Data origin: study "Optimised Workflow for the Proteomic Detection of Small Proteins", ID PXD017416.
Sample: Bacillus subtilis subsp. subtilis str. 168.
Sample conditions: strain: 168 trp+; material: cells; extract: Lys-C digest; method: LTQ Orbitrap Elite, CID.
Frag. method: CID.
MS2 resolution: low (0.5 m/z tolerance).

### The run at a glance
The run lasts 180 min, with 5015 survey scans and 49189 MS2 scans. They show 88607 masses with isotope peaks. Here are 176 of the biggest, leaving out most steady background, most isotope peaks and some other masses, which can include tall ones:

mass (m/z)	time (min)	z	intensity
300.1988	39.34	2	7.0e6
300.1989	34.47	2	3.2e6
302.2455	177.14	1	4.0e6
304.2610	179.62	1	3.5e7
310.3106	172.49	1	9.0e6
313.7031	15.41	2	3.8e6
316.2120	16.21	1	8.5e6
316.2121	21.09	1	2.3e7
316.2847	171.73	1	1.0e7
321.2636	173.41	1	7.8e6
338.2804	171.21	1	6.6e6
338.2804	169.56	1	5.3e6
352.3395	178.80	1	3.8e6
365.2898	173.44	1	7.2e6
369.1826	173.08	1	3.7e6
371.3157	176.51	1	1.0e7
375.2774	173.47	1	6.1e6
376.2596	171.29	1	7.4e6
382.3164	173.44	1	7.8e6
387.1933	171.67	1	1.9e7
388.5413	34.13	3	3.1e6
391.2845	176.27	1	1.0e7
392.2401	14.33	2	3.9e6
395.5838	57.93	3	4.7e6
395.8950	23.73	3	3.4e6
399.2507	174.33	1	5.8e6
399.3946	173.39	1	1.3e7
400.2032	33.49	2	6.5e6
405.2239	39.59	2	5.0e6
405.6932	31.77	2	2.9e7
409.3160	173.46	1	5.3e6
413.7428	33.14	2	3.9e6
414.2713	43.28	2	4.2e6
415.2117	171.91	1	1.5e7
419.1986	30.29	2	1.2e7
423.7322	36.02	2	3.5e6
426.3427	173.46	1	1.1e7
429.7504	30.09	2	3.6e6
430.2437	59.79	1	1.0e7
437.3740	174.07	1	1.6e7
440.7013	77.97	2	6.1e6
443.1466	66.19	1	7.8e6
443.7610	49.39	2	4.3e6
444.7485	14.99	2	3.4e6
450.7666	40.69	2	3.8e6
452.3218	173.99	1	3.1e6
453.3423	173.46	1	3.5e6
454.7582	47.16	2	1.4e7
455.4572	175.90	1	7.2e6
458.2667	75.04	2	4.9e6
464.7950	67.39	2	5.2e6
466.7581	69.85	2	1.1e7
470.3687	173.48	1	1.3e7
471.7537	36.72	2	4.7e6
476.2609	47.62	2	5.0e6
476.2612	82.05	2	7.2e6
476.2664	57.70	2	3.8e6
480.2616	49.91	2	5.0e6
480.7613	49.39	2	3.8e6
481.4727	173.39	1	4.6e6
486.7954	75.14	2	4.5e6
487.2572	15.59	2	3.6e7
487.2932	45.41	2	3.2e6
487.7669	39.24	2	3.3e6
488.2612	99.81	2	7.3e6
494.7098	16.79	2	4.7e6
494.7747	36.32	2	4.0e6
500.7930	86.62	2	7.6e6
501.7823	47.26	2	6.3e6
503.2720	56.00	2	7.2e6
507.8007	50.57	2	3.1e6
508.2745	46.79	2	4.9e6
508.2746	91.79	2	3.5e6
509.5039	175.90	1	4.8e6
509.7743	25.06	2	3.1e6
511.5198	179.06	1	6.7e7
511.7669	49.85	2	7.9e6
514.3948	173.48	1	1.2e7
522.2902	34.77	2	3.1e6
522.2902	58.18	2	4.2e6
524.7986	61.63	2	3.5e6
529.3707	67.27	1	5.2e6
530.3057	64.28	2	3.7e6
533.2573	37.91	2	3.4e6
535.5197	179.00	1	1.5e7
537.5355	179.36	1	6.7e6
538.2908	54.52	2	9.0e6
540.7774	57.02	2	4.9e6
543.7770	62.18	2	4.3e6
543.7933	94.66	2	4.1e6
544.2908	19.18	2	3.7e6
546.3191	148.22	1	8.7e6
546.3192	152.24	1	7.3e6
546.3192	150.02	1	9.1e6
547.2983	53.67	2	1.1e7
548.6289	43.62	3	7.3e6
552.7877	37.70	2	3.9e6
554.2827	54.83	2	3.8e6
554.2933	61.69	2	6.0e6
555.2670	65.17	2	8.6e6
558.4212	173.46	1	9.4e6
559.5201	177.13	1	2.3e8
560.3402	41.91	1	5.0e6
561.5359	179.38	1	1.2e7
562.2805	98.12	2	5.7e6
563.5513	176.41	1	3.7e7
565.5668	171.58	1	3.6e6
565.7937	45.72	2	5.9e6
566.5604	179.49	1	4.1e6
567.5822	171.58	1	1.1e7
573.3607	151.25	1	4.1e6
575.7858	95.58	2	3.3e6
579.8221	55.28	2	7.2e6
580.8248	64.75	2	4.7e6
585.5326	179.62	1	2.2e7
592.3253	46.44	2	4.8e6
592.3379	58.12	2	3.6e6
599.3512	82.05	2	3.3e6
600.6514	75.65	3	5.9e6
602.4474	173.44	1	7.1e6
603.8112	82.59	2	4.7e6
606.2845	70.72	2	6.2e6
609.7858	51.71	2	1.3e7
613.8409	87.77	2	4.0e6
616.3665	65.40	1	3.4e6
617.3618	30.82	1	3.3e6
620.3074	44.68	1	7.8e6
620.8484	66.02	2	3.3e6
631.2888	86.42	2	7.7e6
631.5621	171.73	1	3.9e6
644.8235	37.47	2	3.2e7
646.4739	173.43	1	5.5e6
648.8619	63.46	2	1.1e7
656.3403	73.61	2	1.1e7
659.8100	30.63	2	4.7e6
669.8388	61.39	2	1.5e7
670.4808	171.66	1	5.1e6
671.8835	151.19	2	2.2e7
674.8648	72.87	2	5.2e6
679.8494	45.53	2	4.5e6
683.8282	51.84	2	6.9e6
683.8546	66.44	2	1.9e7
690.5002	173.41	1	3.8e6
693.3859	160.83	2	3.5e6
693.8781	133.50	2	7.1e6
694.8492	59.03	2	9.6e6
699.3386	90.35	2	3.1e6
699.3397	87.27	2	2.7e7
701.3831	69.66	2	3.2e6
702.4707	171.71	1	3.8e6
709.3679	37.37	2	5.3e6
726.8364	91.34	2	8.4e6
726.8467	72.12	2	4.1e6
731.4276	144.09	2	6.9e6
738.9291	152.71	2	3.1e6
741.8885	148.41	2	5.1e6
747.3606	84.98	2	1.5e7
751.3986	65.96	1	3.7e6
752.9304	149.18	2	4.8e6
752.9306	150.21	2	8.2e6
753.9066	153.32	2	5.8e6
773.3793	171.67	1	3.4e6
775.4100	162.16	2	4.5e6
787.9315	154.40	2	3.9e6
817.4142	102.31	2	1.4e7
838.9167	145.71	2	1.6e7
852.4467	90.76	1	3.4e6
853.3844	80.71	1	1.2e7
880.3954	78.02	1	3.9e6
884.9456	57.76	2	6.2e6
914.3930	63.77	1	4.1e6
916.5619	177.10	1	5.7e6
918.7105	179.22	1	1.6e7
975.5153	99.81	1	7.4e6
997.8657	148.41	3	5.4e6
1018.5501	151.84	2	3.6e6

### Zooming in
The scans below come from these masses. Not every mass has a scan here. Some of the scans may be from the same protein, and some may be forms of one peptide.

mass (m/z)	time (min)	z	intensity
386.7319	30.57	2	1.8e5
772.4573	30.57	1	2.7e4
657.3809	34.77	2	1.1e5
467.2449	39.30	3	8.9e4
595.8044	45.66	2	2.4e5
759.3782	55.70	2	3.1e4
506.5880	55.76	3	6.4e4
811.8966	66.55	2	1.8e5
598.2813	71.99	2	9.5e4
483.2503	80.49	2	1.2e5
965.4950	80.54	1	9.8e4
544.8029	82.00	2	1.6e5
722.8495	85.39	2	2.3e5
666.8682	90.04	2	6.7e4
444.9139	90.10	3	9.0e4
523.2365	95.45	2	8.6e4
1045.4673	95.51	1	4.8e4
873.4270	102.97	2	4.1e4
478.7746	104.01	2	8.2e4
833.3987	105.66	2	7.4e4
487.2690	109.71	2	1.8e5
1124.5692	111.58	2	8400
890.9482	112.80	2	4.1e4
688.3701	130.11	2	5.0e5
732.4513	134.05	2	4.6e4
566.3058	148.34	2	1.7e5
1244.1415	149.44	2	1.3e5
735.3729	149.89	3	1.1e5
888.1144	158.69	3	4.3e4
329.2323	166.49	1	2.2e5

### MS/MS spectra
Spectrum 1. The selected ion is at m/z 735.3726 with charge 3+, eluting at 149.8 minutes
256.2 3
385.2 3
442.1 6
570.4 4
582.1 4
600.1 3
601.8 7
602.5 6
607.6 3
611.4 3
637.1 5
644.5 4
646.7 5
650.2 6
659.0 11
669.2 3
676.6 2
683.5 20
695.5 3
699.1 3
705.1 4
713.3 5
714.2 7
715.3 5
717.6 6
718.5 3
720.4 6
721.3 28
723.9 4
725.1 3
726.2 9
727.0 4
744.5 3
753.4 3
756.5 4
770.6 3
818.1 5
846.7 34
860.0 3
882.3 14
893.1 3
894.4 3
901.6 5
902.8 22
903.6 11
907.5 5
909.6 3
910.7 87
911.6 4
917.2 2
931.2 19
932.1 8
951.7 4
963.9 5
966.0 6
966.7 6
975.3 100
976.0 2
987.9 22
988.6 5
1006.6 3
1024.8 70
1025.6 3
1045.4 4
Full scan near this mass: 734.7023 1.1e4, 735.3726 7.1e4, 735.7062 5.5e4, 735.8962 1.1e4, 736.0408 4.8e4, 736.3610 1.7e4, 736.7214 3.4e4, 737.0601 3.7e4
Match: [Carbamyl]-IVEGAGETLERVYHETVMK, probability 85% or another sequence or form, probability 15%
From: Leucine--tRNA ligase (leuS, P36430)
Peak labels:
ion	m/z
b2	256.2
b3	385.2
b4	442.1
b6	570.4
y18^3+	683.5
y6-H2O	726.2
y12^2+	753.4
y13^2+	818.1
y14^2+	846.7
y15^2+	882.3
y7	907.5
y16^2+	910.7
y17^2+	975.3
y8	1006.6
y18^2+	1024.8

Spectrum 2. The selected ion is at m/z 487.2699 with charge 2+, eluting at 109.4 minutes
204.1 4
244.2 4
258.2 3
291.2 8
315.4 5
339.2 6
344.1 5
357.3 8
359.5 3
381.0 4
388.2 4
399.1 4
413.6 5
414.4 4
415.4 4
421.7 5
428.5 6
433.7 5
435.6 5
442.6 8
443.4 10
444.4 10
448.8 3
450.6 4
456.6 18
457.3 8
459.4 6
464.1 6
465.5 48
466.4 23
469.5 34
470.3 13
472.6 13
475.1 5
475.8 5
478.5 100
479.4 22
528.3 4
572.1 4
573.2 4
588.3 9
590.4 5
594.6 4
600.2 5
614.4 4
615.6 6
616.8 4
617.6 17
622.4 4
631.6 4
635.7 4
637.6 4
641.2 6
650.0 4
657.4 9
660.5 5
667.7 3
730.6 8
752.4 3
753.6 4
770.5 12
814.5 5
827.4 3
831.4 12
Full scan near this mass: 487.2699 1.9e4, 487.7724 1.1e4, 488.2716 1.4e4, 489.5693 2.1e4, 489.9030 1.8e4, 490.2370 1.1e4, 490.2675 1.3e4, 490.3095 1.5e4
Match: none found

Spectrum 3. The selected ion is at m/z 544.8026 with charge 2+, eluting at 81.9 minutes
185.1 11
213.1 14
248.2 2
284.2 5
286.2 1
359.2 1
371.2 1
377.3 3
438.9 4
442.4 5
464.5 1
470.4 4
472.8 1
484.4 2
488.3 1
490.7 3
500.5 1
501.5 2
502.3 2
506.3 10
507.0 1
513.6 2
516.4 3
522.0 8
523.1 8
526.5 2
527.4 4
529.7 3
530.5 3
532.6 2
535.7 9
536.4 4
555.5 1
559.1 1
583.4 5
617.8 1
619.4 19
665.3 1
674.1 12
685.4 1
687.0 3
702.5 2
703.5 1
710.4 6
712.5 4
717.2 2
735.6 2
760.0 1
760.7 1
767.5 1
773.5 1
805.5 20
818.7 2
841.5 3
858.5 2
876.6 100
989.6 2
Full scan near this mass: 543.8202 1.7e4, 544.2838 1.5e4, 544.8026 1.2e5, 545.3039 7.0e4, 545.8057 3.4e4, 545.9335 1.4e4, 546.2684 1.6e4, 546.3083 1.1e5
Match: VIAWLEETK, probability 99%
From: Leucine--tRNA ligase (leuS, P36430)
Peak labels:
ion	m/z
a2	185.1
b2	213.1
y2	248.2
b3	284.2
y3	377.3
y7^2+	438.9
a4	442.4
b4	470.4
y4	506.3
p-H2O^2+	535.7
b5	583.4
y5	619.4
b6	712.5
y6	805.5
b7	841.5
y7	876.6
y8	989.6

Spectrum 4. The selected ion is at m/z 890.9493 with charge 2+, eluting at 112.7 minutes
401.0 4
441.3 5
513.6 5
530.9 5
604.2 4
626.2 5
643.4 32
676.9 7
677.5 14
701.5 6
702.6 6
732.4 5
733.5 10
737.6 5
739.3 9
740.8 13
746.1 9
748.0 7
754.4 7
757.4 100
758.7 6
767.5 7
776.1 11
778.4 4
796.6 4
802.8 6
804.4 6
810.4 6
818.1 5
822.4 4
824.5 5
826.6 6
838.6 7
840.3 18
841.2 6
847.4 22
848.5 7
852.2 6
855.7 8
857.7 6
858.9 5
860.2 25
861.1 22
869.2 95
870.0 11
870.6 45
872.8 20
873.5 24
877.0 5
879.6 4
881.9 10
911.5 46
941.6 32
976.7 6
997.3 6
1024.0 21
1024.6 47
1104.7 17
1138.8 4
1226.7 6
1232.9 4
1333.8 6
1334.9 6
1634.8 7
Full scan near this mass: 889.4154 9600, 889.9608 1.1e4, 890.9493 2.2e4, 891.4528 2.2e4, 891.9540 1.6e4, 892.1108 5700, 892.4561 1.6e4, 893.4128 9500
Match: [Carbamyl]-TGVFTGAYAINPVNGEK, probability 90%
From: Leucine--tRNA ligase (leuS, P36430)
Peak labels:
ion	m/z
y6	643.4
b7	677.5
y7-H2O	739.3
y14^2+	740.8
y7	757.4
b8-H2O	822.4
b8	840.3
b8 isotope	841.2
y8	870.6
p-H2O^2+	881.9
b9	911.5
y9	941.6
b10	1024.6
y10	1104.7
b11	1138.8
y13	1333.8
b16	1634.8

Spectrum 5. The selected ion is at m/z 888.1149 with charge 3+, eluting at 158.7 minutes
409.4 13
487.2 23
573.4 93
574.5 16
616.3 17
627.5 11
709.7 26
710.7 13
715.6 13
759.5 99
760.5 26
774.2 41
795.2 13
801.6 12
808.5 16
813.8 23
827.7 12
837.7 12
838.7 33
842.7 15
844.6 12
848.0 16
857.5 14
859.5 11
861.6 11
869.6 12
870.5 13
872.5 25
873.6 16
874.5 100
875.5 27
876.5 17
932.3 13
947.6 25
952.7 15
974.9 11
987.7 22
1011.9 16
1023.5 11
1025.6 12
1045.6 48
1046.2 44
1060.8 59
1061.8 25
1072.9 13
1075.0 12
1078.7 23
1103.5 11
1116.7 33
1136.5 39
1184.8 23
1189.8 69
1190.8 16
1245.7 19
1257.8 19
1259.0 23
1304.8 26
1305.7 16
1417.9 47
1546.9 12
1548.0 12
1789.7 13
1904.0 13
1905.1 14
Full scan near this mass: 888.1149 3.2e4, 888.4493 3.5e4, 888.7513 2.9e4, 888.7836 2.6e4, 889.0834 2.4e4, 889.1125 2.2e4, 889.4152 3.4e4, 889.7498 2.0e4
Match: [Carbamyl]-ITAYADRLLEDLEELDWPESIK, probability 65% or another sequence or form, probability 35%
From: Leucine--tRNA ligase (leuS, P36430), if the peptide is right
Peak labels:
ion	m/z
y5	573.4
y5 isotope	574.5
b12^2+	709.7
y6	759.5
y6 isotope	760.5
b13^2+	774.2
b14^2+	838.7
y7-NH3	857.5
y7	874.5
y7 isotope	875.5
b8	947.6
b16^2+	952.7
y8	987.7
b17^2+	1045.6
b9	1060.8
b9 isotope	1061.8
y9	1116.7
b10	1189.8
b10 isotope	1190.8
y10	1245.7
b21^2+	1259.0
b11	1304.8
b11 isotope	1305.7
b12	1417.9
b13	1546.9
b13 isotope	1548.0
b16	1904.0
b16 isotope	1905.1

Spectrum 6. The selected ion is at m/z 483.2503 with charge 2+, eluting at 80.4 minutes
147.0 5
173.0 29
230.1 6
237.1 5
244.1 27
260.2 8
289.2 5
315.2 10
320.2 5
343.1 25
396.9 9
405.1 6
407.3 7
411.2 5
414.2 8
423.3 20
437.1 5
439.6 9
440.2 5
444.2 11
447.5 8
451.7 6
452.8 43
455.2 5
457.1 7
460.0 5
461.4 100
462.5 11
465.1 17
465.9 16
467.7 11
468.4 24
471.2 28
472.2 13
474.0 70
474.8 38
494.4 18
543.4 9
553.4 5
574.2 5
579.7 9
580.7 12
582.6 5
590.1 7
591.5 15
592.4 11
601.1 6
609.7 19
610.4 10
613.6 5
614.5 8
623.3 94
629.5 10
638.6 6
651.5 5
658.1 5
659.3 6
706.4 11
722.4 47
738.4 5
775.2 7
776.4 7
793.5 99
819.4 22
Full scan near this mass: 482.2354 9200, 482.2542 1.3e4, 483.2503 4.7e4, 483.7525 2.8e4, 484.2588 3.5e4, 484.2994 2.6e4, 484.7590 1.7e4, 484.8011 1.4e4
Match: [Carbamyl]-EAVEAYIK, probability 90%
From: Leucine--tRNA ligase (leuS, P36430)
Peak labels:
ion	m/z
y1	147.0
b1	173.0
b2	244.1
y2	260.2
a3	315.2
b3	343.1
y3	423.3
a4	444.2
p-H2O^2+	474.0
y4	494.4
b5	543.4
y5	623.3
b6	706.4
y6	722.4
y7-NH3	776.4
y7	793.5
b7	819.4

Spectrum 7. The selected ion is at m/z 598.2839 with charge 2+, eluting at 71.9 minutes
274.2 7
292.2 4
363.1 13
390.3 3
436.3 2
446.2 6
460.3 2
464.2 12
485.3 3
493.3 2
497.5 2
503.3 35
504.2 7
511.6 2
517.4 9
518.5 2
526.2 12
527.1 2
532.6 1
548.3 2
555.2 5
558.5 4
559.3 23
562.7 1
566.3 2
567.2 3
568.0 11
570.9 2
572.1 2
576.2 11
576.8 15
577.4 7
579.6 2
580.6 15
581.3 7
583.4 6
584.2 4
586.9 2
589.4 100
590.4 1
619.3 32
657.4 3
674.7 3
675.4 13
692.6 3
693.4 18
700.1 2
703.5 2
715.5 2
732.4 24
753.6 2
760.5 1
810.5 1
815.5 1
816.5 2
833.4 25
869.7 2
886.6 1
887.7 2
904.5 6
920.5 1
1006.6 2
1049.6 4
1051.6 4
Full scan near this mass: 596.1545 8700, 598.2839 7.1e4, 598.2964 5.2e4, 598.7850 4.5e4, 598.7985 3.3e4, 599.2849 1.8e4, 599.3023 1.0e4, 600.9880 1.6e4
Match: [Carbamyl]-TFATLDNNEK, probability 90%
From: Leucine--tRNA ligase (leuS, P36430)
Peak labels:
ion	m/z
b2-H2O	274.2
b2	292.2
b3	363.1
y3	390.3
b4-H2O	446.2
b4	464.2
y9-H2O^2+	517.4
y9^2+	526.2
b5-H2O	559.3
p-H2O^2+	589.4
y5	619.3
b6	692.6
y6	732.4
y7-NH3	816.5
y7	833.4
y8	904.5
b9	1049.6
y9	1051.6

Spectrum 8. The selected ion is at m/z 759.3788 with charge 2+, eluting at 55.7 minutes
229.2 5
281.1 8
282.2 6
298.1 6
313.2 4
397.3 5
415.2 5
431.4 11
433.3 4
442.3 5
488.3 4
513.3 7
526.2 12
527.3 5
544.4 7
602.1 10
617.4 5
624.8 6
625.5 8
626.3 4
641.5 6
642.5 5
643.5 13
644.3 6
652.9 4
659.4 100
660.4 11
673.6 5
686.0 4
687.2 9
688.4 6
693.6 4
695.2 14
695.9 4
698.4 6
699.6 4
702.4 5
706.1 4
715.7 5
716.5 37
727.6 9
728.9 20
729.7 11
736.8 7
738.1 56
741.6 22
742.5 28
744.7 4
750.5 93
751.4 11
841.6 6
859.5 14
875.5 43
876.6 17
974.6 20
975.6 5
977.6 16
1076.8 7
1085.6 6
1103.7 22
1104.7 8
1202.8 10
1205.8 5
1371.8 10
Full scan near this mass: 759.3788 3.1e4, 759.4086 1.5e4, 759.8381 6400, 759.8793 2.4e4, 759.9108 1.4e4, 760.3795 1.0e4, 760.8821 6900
Match: EWVEVTDPETGKK, probability 99%
From: Leucine--tRNA ligase (leuS, P36430)
Peak labels:
ion	m/z
b3-H2O	397.3
b3	415.2
y4	433.3
b4-H2O	526.2
b4-H2O isotope	527.3
y11^2+	602.1
b5-H2O	625.5
y6-H2O	641.5
b5	643.5
b5 isotope	644.3
y6	659.4
y6 isotope	660.4
y12^2+	695.2
a6	716.5
p-H2O^2+	750.5
b7-H2O	841.6
b7	859.5
y8	875.5
y8 isotope	876.6
y9	974.6
y9 isotope	975.6
y10	1103.7
y10 isotope	1104.7
y11	1202.8
b12	1371.8

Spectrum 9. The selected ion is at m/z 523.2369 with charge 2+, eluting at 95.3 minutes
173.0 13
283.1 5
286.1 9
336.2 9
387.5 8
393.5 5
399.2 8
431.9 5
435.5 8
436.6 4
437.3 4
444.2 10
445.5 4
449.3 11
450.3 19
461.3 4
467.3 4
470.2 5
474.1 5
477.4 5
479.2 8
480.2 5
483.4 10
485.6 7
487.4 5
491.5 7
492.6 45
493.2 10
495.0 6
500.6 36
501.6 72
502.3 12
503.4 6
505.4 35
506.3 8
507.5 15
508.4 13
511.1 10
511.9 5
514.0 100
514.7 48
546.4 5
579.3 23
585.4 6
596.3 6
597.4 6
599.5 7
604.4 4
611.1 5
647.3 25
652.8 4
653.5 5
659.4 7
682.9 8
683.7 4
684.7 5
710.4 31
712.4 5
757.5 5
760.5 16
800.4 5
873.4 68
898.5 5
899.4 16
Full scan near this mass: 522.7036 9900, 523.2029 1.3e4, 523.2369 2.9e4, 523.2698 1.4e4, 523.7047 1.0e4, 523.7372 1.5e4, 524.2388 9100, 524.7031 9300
Match: [Carbamyl]-EYMEGFVK, probability 90%
From: Leucine--tRNA ligase (leuS, P36430)
Peak labels:
ion	m/z
b1	173.0
b2	336.2
y7^2+	437.3
b3-H2O	449.3
y4	450.3
b3	467.3
p-H2O^2+	514.0
y5	579.3
b4	596.3
y6	710.4
b6	800.4
y7	873.4
b7	899.4

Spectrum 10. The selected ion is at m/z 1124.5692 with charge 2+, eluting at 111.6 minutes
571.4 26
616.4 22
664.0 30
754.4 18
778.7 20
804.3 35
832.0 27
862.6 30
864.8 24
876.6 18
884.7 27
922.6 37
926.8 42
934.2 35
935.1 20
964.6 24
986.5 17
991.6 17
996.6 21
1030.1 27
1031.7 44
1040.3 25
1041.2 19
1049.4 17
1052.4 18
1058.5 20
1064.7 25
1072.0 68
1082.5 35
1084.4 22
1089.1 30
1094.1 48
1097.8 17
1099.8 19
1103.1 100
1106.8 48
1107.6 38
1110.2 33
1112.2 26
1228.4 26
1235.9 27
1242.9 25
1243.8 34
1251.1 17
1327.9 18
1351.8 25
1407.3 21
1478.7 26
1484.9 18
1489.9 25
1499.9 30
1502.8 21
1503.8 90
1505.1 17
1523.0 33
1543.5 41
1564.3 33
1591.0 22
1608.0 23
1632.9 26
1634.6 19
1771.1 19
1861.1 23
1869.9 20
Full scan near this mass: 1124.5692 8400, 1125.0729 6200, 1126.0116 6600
Match: DLNVESTGDTSAATKVGELVAK[Carbamyl], probability 30% or DLNVESTGDTSAATK[Carbamyl]VGELVAK, probability 5% or another sequence or form, probability 65%
The peaks do not settle the modification site.
From: Large ribosomal subunit protein uL18 (rplR, P46899), if the peptide is right
Peak labels, assuming the first:
ion	m/z
b5	571.4
b21^2+	1030.1
y10	1058.5
y15	1489.9
y16	1591.0

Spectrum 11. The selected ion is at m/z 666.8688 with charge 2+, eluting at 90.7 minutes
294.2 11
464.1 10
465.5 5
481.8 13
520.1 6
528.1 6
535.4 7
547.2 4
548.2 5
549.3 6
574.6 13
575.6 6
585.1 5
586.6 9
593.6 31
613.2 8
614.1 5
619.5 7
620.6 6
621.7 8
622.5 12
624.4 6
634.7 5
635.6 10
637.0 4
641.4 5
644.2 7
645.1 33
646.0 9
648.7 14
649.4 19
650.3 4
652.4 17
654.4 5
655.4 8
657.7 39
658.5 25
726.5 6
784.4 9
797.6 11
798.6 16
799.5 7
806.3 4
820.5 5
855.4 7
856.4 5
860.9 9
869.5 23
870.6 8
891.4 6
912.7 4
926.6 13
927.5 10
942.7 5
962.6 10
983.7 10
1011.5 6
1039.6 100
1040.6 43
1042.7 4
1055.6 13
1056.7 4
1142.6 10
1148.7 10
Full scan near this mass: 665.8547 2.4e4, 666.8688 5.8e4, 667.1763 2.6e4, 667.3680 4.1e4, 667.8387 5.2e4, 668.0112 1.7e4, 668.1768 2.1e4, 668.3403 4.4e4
Match: ALADAAREAGLKF, probability 99%
From: Large ribosomal subunit protein uL18 (rplR, P46899)
Peak labels:
ion	m/z
y2	294.2
y4 or b10^2+	464.1
y9^2+	481.8
y5	535.4
y12-H2O^2+	622.5
a7	641.4
b7-NH3	652.4
p-H2O^2+	657.7
b8	798.6
b8 isotope	799.5
y7	820.5
b9	869.5
b9 isotope	870.6
y8	891.4
b10	926.6
b10 isotope	927.5
y9	962.6
b11	1039.6
b11 isotope	1040.6
y11	1148.7

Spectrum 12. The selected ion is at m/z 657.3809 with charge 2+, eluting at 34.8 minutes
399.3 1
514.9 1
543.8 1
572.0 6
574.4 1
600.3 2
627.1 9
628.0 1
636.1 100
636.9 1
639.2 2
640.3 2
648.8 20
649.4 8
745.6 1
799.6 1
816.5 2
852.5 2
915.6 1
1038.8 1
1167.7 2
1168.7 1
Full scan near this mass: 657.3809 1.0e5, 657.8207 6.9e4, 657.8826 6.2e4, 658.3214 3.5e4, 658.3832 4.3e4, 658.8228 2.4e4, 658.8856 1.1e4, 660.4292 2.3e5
Match: VGELVAK[Carbamyl]RAAEK, probability 40% or another sequence or form, probability 60%
From: Large ribosomal subunit protein uL18 (rplR, P46899), if the peptide is right
Peak labels:
ion	m/z
b4	399.3
y5	574.4
y7	816.5
b11	1167.7
b11 isotope	1168.7

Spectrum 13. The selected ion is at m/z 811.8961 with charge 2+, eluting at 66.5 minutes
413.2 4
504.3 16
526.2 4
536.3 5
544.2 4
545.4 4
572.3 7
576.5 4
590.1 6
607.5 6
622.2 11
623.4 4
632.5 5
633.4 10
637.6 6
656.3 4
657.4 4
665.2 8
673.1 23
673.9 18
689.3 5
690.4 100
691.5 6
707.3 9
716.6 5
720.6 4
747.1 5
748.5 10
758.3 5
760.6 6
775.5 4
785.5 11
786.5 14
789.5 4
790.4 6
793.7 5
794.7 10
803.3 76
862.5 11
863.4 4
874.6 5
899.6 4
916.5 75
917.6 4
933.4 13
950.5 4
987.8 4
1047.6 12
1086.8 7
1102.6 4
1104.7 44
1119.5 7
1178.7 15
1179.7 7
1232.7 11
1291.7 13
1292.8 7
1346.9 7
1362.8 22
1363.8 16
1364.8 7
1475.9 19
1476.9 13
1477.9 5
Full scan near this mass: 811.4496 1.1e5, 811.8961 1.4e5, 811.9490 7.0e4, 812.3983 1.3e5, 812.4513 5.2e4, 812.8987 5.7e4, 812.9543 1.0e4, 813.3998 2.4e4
Match: LYNQGMILGENNEK, probability 99%
From: Leucine--tRNA ligase (leuS, P36430)
Peak labels:
ion	m/z
y4	504.3
b5	576.5
y5	633.4
b6-H2O	689.3
y6	690.4
y6 isotope	691.5
b6	707.3
y7-H2O	785.5
y7-NH3	786.5
y8-NH3	899.6
y8	916.5
y8 isotope	917.6
b8	933.4
y9	1047.6
b10-NH3	1102.6
y10	1104.7
b10	1119.5
y11	1232.7
y12	1346.9

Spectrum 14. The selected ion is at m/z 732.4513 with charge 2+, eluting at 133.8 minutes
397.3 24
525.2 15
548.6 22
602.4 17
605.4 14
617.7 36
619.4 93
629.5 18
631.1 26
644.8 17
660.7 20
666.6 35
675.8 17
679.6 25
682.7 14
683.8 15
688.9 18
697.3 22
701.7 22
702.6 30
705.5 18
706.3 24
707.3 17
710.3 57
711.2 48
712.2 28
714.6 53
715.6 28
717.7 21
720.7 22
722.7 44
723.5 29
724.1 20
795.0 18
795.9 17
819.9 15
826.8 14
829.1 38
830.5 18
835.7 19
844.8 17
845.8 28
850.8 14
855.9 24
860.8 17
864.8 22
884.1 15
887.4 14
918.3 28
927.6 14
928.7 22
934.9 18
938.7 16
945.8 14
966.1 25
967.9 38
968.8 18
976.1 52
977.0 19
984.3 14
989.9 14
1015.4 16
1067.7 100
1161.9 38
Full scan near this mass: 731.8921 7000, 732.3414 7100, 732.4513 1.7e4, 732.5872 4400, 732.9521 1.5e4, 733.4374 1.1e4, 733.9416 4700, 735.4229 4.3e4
Match: IIAVPGK[Carbamyl]LVNIVAN, probability 30% or another sequence or form, probability 70%
From: Leucine--tRNA ligase (leuS, P36430), if the peptide is right
Peak labels:
ion	m/z
b4	397.3
y12^2+	619.4
y6	629.5
b13^2+	666.6
b7-NH3	705.5
b7	722.7
b8	835.7
b9	934.9
y10	1067.7
b11	1161.9

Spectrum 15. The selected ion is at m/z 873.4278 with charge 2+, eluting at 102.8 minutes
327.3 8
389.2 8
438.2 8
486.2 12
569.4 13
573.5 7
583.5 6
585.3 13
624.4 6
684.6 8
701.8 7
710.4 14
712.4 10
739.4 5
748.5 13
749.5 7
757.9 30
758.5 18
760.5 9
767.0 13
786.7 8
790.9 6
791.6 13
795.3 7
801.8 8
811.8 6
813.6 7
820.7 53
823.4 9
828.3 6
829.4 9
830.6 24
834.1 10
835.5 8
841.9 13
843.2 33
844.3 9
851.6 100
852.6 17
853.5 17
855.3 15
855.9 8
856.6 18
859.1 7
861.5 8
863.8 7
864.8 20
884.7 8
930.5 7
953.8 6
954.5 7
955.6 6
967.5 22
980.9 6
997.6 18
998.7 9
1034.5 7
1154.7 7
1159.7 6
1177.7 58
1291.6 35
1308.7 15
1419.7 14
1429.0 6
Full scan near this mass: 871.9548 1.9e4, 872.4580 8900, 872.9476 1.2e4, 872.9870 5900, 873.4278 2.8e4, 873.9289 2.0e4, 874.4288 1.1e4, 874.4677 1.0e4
Match: [Carbamyl]-GLIQNPLNNDGEYQK, probability 85% or another sequence or form, probability 15%
From: Uncharacterized protein YozI (yozI, O31838)
Peak labels:
ion	m/z
b3	327.3
y3 or b4-NH3	438.2
b5	569.4
y5	624.4
y12^2+	710.4
y6	739.4
y13^2+	767.0
y14^2+	823.4
y7-H2O	835.5
y7	853.5
y8	967.5
y10-H2O	1159.7
y10	1177.7
y11	1291.6
b12	1308.7
y12	1419.7

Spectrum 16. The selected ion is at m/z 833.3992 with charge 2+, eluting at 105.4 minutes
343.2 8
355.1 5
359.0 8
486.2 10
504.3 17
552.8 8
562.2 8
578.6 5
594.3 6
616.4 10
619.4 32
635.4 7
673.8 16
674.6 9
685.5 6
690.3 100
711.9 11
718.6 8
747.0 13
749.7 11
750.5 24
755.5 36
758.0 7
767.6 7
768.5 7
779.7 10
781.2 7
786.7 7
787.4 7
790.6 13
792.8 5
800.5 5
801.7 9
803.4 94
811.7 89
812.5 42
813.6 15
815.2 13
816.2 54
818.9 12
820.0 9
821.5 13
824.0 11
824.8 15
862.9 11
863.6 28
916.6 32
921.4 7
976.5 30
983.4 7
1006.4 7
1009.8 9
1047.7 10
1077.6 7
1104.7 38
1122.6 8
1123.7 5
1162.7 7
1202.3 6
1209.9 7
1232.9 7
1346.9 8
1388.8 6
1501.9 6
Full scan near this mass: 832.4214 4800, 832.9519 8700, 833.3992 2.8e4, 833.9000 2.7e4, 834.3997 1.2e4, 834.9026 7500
Against scan 13, this peptide measures about 43.01 Da heavier. The peaks in common include scan 13's y4, y6, y8, y9, y10 and y12. Moved by the same mass: scan 13's b5 to 619.4, b6 to 750.5, b8 to 976.5, b10 to 1162.7.
Match: [Carbamyl]-LYNQGMILGENNEK, probability 90%
From: Leucine--tRNA ligase (leuS, P36430)
Peak labels:
ion	m/z
y4-H2O	486.2
y4	504.3
y10^2+	552.8
b4	562.2
y5-NH3	616.4
b5	619.4
y12^2+	673.8
y6	690.3
b6	750.5
y13^2+	755.5
y7	803.4
p-H2O^2+	824.8
b7	863.6
y8	916.6
b8	976.5
y9	1047.7
y10	1104.7
b10	1162.7
y12	1346.9
b13-H2O	1501.9

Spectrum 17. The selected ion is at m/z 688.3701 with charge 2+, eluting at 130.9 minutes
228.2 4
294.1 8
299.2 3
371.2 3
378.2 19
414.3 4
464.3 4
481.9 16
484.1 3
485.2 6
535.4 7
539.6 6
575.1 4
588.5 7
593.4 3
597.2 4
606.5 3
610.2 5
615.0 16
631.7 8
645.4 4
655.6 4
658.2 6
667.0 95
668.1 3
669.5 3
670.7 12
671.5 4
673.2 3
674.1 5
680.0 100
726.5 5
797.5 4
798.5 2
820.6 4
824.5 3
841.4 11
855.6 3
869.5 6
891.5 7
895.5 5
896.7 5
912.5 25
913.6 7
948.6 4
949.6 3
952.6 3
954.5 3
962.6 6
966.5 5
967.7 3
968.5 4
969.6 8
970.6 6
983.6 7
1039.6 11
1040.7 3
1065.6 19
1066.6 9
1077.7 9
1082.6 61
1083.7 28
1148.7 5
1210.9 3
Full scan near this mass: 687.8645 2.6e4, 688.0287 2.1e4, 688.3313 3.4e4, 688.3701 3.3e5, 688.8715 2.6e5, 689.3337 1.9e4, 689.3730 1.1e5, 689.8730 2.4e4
Against scan 11, this peptide measures about 43.00 Da heavier. Recurring here: that scan's y2, y5, y7, y8, y9, y9^2+ and y11. Moved by the same mass: scan 11's b8 to 841.4, b9 to 912.5, b10 to 969.6, b11 to 1082.6.
Match: [Carbamyl]-ALADAAREAGLKF, probability 90%
From: Large ribosomal subunit protein uL18 (rplR, P46899)
Peak labels:
ion	m/z
b2	228.2
y2	294.1
b3	299.2
b4	414.3
y4	464.3
y9^2+	481.9
b5	485.2
y5	535.4
y12^2+	631.7
y7	820.6
b8-NH3	824.5
b8	841.4
y8	891.5
b9-NH3	895.5
b9	912.5
b9 isotope	913.6
b10-NH3	952.6
y9	962.6
b10	969.6
b10 isotope	970.6
b11-NH3	1065.6
b11-NH3 isotope	1066.6
y10	1077.7
b11	1082.6
b11 isotope	1083.7
y11	1148.7

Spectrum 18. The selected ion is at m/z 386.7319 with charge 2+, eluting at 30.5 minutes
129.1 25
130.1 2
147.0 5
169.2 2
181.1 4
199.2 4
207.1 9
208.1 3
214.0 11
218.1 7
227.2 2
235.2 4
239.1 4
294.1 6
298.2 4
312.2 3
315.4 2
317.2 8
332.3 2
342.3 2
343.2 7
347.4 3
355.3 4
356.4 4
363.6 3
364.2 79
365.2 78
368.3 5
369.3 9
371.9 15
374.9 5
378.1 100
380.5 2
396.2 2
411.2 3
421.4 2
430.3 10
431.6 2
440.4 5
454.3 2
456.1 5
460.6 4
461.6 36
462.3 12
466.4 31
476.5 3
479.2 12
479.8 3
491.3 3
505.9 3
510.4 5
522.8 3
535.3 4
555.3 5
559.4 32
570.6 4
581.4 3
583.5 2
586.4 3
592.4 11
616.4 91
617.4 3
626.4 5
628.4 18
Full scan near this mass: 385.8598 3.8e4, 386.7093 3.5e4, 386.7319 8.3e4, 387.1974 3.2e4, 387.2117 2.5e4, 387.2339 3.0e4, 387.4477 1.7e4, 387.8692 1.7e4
Match: [Carbamidomethyl]-VGELVAK, probability 85% or another sequence or form, probability 15%
From: Large ribosomal subunit protein uL18 (rplR, P46899)
Peak labels:
ion	m/z
a1 or y1-H2O	129.1
y1	147.0
b2	214.0
y2	218.1
y3	317.2
b3	343.2
p-H2O^2+	378.1
y4	430.3
b5	555.3
y5	559.4
y6	616.4
y6 isotope	617.4
b6	626.4

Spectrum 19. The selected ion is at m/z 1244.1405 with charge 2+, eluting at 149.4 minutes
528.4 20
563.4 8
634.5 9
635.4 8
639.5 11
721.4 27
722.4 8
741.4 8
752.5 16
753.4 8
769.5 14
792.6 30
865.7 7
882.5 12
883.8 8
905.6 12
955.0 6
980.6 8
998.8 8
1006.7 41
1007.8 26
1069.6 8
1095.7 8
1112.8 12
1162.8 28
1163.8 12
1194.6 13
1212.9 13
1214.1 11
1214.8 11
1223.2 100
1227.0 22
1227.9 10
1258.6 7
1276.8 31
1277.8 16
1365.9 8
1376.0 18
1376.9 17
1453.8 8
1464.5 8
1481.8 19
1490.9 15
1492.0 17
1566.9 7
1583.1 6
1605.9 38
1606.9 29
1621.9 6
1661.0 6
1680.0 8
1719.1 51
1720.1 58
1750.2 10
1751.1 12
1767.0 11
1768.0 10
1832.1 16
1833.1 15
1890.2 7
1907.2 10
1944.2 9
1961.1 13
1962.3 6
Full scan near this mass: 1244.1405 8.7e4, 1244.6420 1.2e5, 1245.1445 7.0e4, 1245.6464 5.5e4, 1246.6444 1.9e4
Match: [Carbamyl]-HIYAQIIDDVNGVTLASASTLDK, probability 75% or another sequence or form, probability 25%
From: Large ribosomal subunit protein uL18 (rplR, P46899), if the peptide is right
Peak labels:
ion	m/z
b4	528.4
y5	563.4
y6	634.5
b5-NH3	639.5
y7	721.4
y7 isotope	722.4
b13^2+ or a6	741.4
b6-NH3	752.5
b6-NH3 isotope	753.4
b6	769.5
y8	792.6
b7-NH3	865.7
b7	882.5
y9	905.6
b8-NH3	980.6
y10	1006.7
y10 isotope	1007.8
b9-NH3	1095.7
b9	1112.8
y12	1162.8
y12 isotope	1163.8
b10-NH3	1194.6
y13	1276.8
y13 isotope	1277.8
b12-NH3	1365.9
y14	1376.0
y14 isotope	1376.9
a13	1453.8
b13	1481.8
y15	1490.9
y15 isotope	1492.0
b14	1583.1
y16	1605.9
y16 isotope	1606.9
y17	1719.1
y17 isotope	1720.1
b16	1767.0
b16 isotope	1768.0
y18	1832.1
y18 isotope	1833.1

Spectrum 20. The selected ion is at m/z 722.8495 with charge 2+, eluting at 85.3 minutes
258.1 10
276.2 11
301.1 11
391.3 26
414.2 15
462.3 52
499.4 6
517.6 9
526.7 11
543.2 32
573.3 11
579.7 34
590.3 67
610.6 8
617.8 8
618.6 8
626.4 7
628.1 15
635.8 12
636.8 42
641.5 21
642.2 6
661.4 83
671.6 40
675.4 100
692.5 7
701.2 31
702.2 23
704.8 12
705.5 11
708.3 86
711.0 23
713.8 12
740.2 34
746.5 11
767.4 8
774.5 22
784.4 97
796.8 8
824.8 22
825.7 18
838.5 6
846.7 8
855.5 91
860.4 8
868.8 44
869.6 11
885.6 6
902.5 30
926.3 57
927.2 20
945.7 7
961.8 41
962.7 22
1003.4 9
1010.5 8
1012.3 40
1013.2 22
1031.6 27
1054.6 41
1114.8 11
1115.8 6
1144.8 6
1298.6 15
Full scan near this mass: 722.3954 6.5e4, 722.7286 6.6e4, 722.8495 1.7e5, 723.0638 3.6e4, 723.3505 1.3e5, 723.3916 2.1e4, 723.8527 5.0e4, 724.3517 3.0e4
Match: [Carbamyl]-EQLEQLAQADEK, probability 90%
From: Leucine--tRNA ligase (leuS, P36430)
Peak labels:
ion	m/z
y2-H2O	258.1
y2	276.2
b2	301.1
y3	391.3
b3	414.2
y4	462.3
b4	543.2
y5	590.3
y11^2+	636.8
y6	661.4
p-H2O^2+	713.8
b6-NH3	767.4
y7	774.5
b6	784.4
b7-NH3	838.5
b7	855.5
y8-NH3	885.6
y8	902.5
y9	1031.6
b9	1054.6
b11	1298.6

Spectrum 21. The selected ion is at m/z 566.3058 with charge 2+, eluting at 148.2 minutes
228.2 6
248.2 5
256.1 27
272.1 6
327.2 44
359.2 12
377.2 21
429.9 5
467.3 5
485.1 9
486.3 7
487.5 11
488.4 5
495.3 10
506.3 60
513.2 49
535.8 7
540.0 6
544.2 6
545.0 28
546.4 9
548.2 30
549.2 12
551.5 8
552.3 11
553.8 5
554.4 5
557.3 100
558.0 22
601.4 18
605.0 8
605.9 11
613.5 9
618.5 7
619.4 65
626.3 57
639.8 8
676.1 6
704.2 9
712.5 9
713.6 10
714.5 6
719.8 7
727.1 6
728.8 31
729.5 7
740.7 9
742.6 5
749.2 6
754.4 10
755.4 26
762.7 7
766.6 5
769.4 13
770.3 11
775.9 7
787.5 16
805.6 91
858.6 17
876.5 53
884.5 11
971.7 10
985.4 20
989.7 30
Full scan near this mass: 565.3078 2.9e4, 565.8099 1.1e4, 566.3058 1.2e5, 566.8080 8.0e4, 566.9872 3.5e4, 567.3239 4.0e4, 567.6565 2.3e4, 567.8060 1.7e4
Compared with scan 3, this peptide measures about 43.01 Da heavier. Recurring here: that scan's y2, y3, y4, y5, y6, y7 and y8. Shifted by that mass: scan 3's b2 to 256.1, b3 to 327.2, b4 to 513.2, b5 to 626.3, b6 to 755.4.
Match: [Carbamyl]-VIAWLEETK, probability 90%
From: Leucine--tRNA ligase (leuS, P36430)
Peak labels:
ion	m/z
a2	228.2
y2	248.2
b2	256.1
b3	327.2
y3-H2O	359.2
y3	377.2
y8^2+ or b4-H2O	495.3
y4	506.3
b4	513.2
p-H2O^2+	557.3
y5-H2O	601.4
y5	619.4
b5	626.3
b6	755.4
y6	805.6
y7	876.5
b7	884.5
b8	985.4
y8	989.7

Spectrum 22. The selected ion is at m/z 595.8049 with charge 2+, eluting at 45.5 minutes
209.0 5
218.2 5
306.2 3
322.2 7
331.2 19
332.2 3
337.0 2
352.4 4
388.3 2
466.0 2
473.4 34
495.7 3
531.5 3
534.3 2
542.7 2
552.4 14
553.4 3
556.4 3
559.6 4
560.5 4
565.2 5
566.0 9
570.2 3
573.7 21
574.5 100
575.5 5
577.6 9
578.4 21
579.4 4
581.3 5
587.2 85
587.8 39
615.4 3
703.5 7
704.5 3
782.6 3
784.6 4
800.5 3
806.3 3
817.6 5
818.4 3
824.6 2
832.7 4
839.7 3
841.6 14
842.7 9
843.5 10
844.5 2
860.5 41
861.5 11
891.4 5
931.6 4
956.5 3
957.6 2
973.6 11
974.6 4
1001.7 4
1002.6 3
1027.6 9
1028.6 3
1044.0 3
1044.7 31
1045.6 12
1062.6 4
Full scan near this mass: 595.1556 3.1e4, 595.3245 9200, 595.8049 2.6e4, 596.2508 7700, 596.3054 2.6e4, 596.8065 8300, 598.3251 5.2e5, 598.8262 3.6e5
Match: [Carbamyl]-SDLERTDLAK, probability 75% or another sequence or form, probability 25%
From: Leucine--tRNA ligase (leuS, P36430), if the peptide is right
Peak labels:
ion	m/z
a3	331.2
y8^2+	473.4
p-H2O^2+	587.2
y6	703.5
y6 isotope	704.5
y7	832.7
b7-NH3	843.5
b7-NH3 isotope	844.5
b7	860.5
b7 isotope	861.5
b8-NH3	956.5
b8-NH3 isotope	957.6
b8	973.6
b8 isotope	974.6
b9-NH3	1027.6
b9-NH3 isotope	1028.6
b9	1044.7
b9 isotope	1045.6

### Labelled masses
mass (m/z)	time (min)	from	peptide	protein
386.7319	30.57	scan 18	[Carbamidomethyl]-VGELVAK	rplR
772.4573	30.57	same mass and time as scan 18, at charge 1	[Carbamidomethyl]-VGELVAK	rplR
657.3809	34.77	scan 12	VGELVAK[Carbamyl]RAAEK (only a guess)	rplR, if the peptide is right
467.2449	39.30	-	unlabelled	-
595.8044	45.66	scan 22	[Carbamyl]-SDLERTDLAK (uncertain)	leuS, if the peptide is right
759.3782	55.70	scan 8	EWVEVTDPETGKK	leuS
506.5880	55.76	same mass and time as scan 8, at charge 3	EWVEVTDPETGKK	leuS
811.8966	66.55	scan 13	LYNQGMILGENNEK	leuS
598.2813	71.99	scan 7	[Carbamyl]-TFATLDNNEK	leuS
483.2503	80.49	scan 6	[Carbamyl]-EAVEAYIK	leuS
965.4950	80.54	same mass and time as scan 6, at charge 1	[Carbamyl]-EAVEAYIK	leuS
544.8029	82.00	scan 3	VIAWLEETK	leuS
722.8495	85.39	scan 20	[Carbamyl]-EQLEQLAQADEK	leuS
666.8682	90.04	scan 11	ALADAAREAGLKF	rplR
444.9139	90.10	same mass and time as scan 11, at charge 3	ALADAAREAGLKF	rplR
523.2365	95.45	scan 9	[Carbamyl]-EYMEGFVK	leuS
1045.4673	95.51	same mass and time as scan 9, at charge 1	[Carbamyl]-EYMEGFVK	leuS
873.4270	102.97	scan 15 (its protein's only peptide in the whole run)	[Carbamyl]-GLIQNPLNNDGEYQK	yozI (rests on one peptide)
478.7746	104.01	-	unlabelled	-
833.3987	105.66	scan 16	[Carbamyl]-LYNQGMILGENNEK	leuS
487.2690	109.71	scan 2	unlabelled	-
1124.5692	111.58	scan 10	DLNVESTGDTSAATKVGELVAK[Carbamyl] (only a guess)	rplR, if the peptide is right
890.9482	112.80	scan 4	[Carbamyl]-TGVFTGAYAINPVNGEK	leuS
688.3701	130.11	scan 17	[Carbamyl]-ALADAAREAGLKF	rplR
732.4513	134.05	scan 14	IIAVPGK[Carbamyl]LVNIVAN (only a guess)	leuS, if the peptide is right
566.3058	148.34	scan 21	[Carbamyl]-VIAWLEETK	leuS
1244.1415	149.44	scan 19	[Carbamyl]-HIYAQIIDDVNGVTLASASTLDK (uncertain)	rplR, if the peptide is right
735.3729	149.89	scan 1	[Carbamyl]-IVEGAGETLERVYHETVMK	leuS
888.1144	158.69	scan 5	[Carbamyl]-ITAYADRLLEDLEELDWPESIK (uncertain)	leuS, if the peptide is right
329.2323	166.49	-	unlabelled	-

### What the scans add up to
- Scans 1, 3, 4, 6, 7, 8, 9, 13, 16, 20 and 21: 9 peptides of Leucine--tRNA ligase (leuS, P36430). These scans cover residues 21-30, 276-283, 301-317, 394-402, 470-482, 563-576, 645-663, 696-703 and 767-778 of its 804 residues. Scans 5, 14 and 22 may belong here too.
- Scans 11, 17 and 18: 2 peptides of Large ribosomal subunit protein uL18 (rplR, P46899). These scans cover residues 77-83 and 108-120 of its 120 residues. Scans 10, 12 and 19 may belong here too.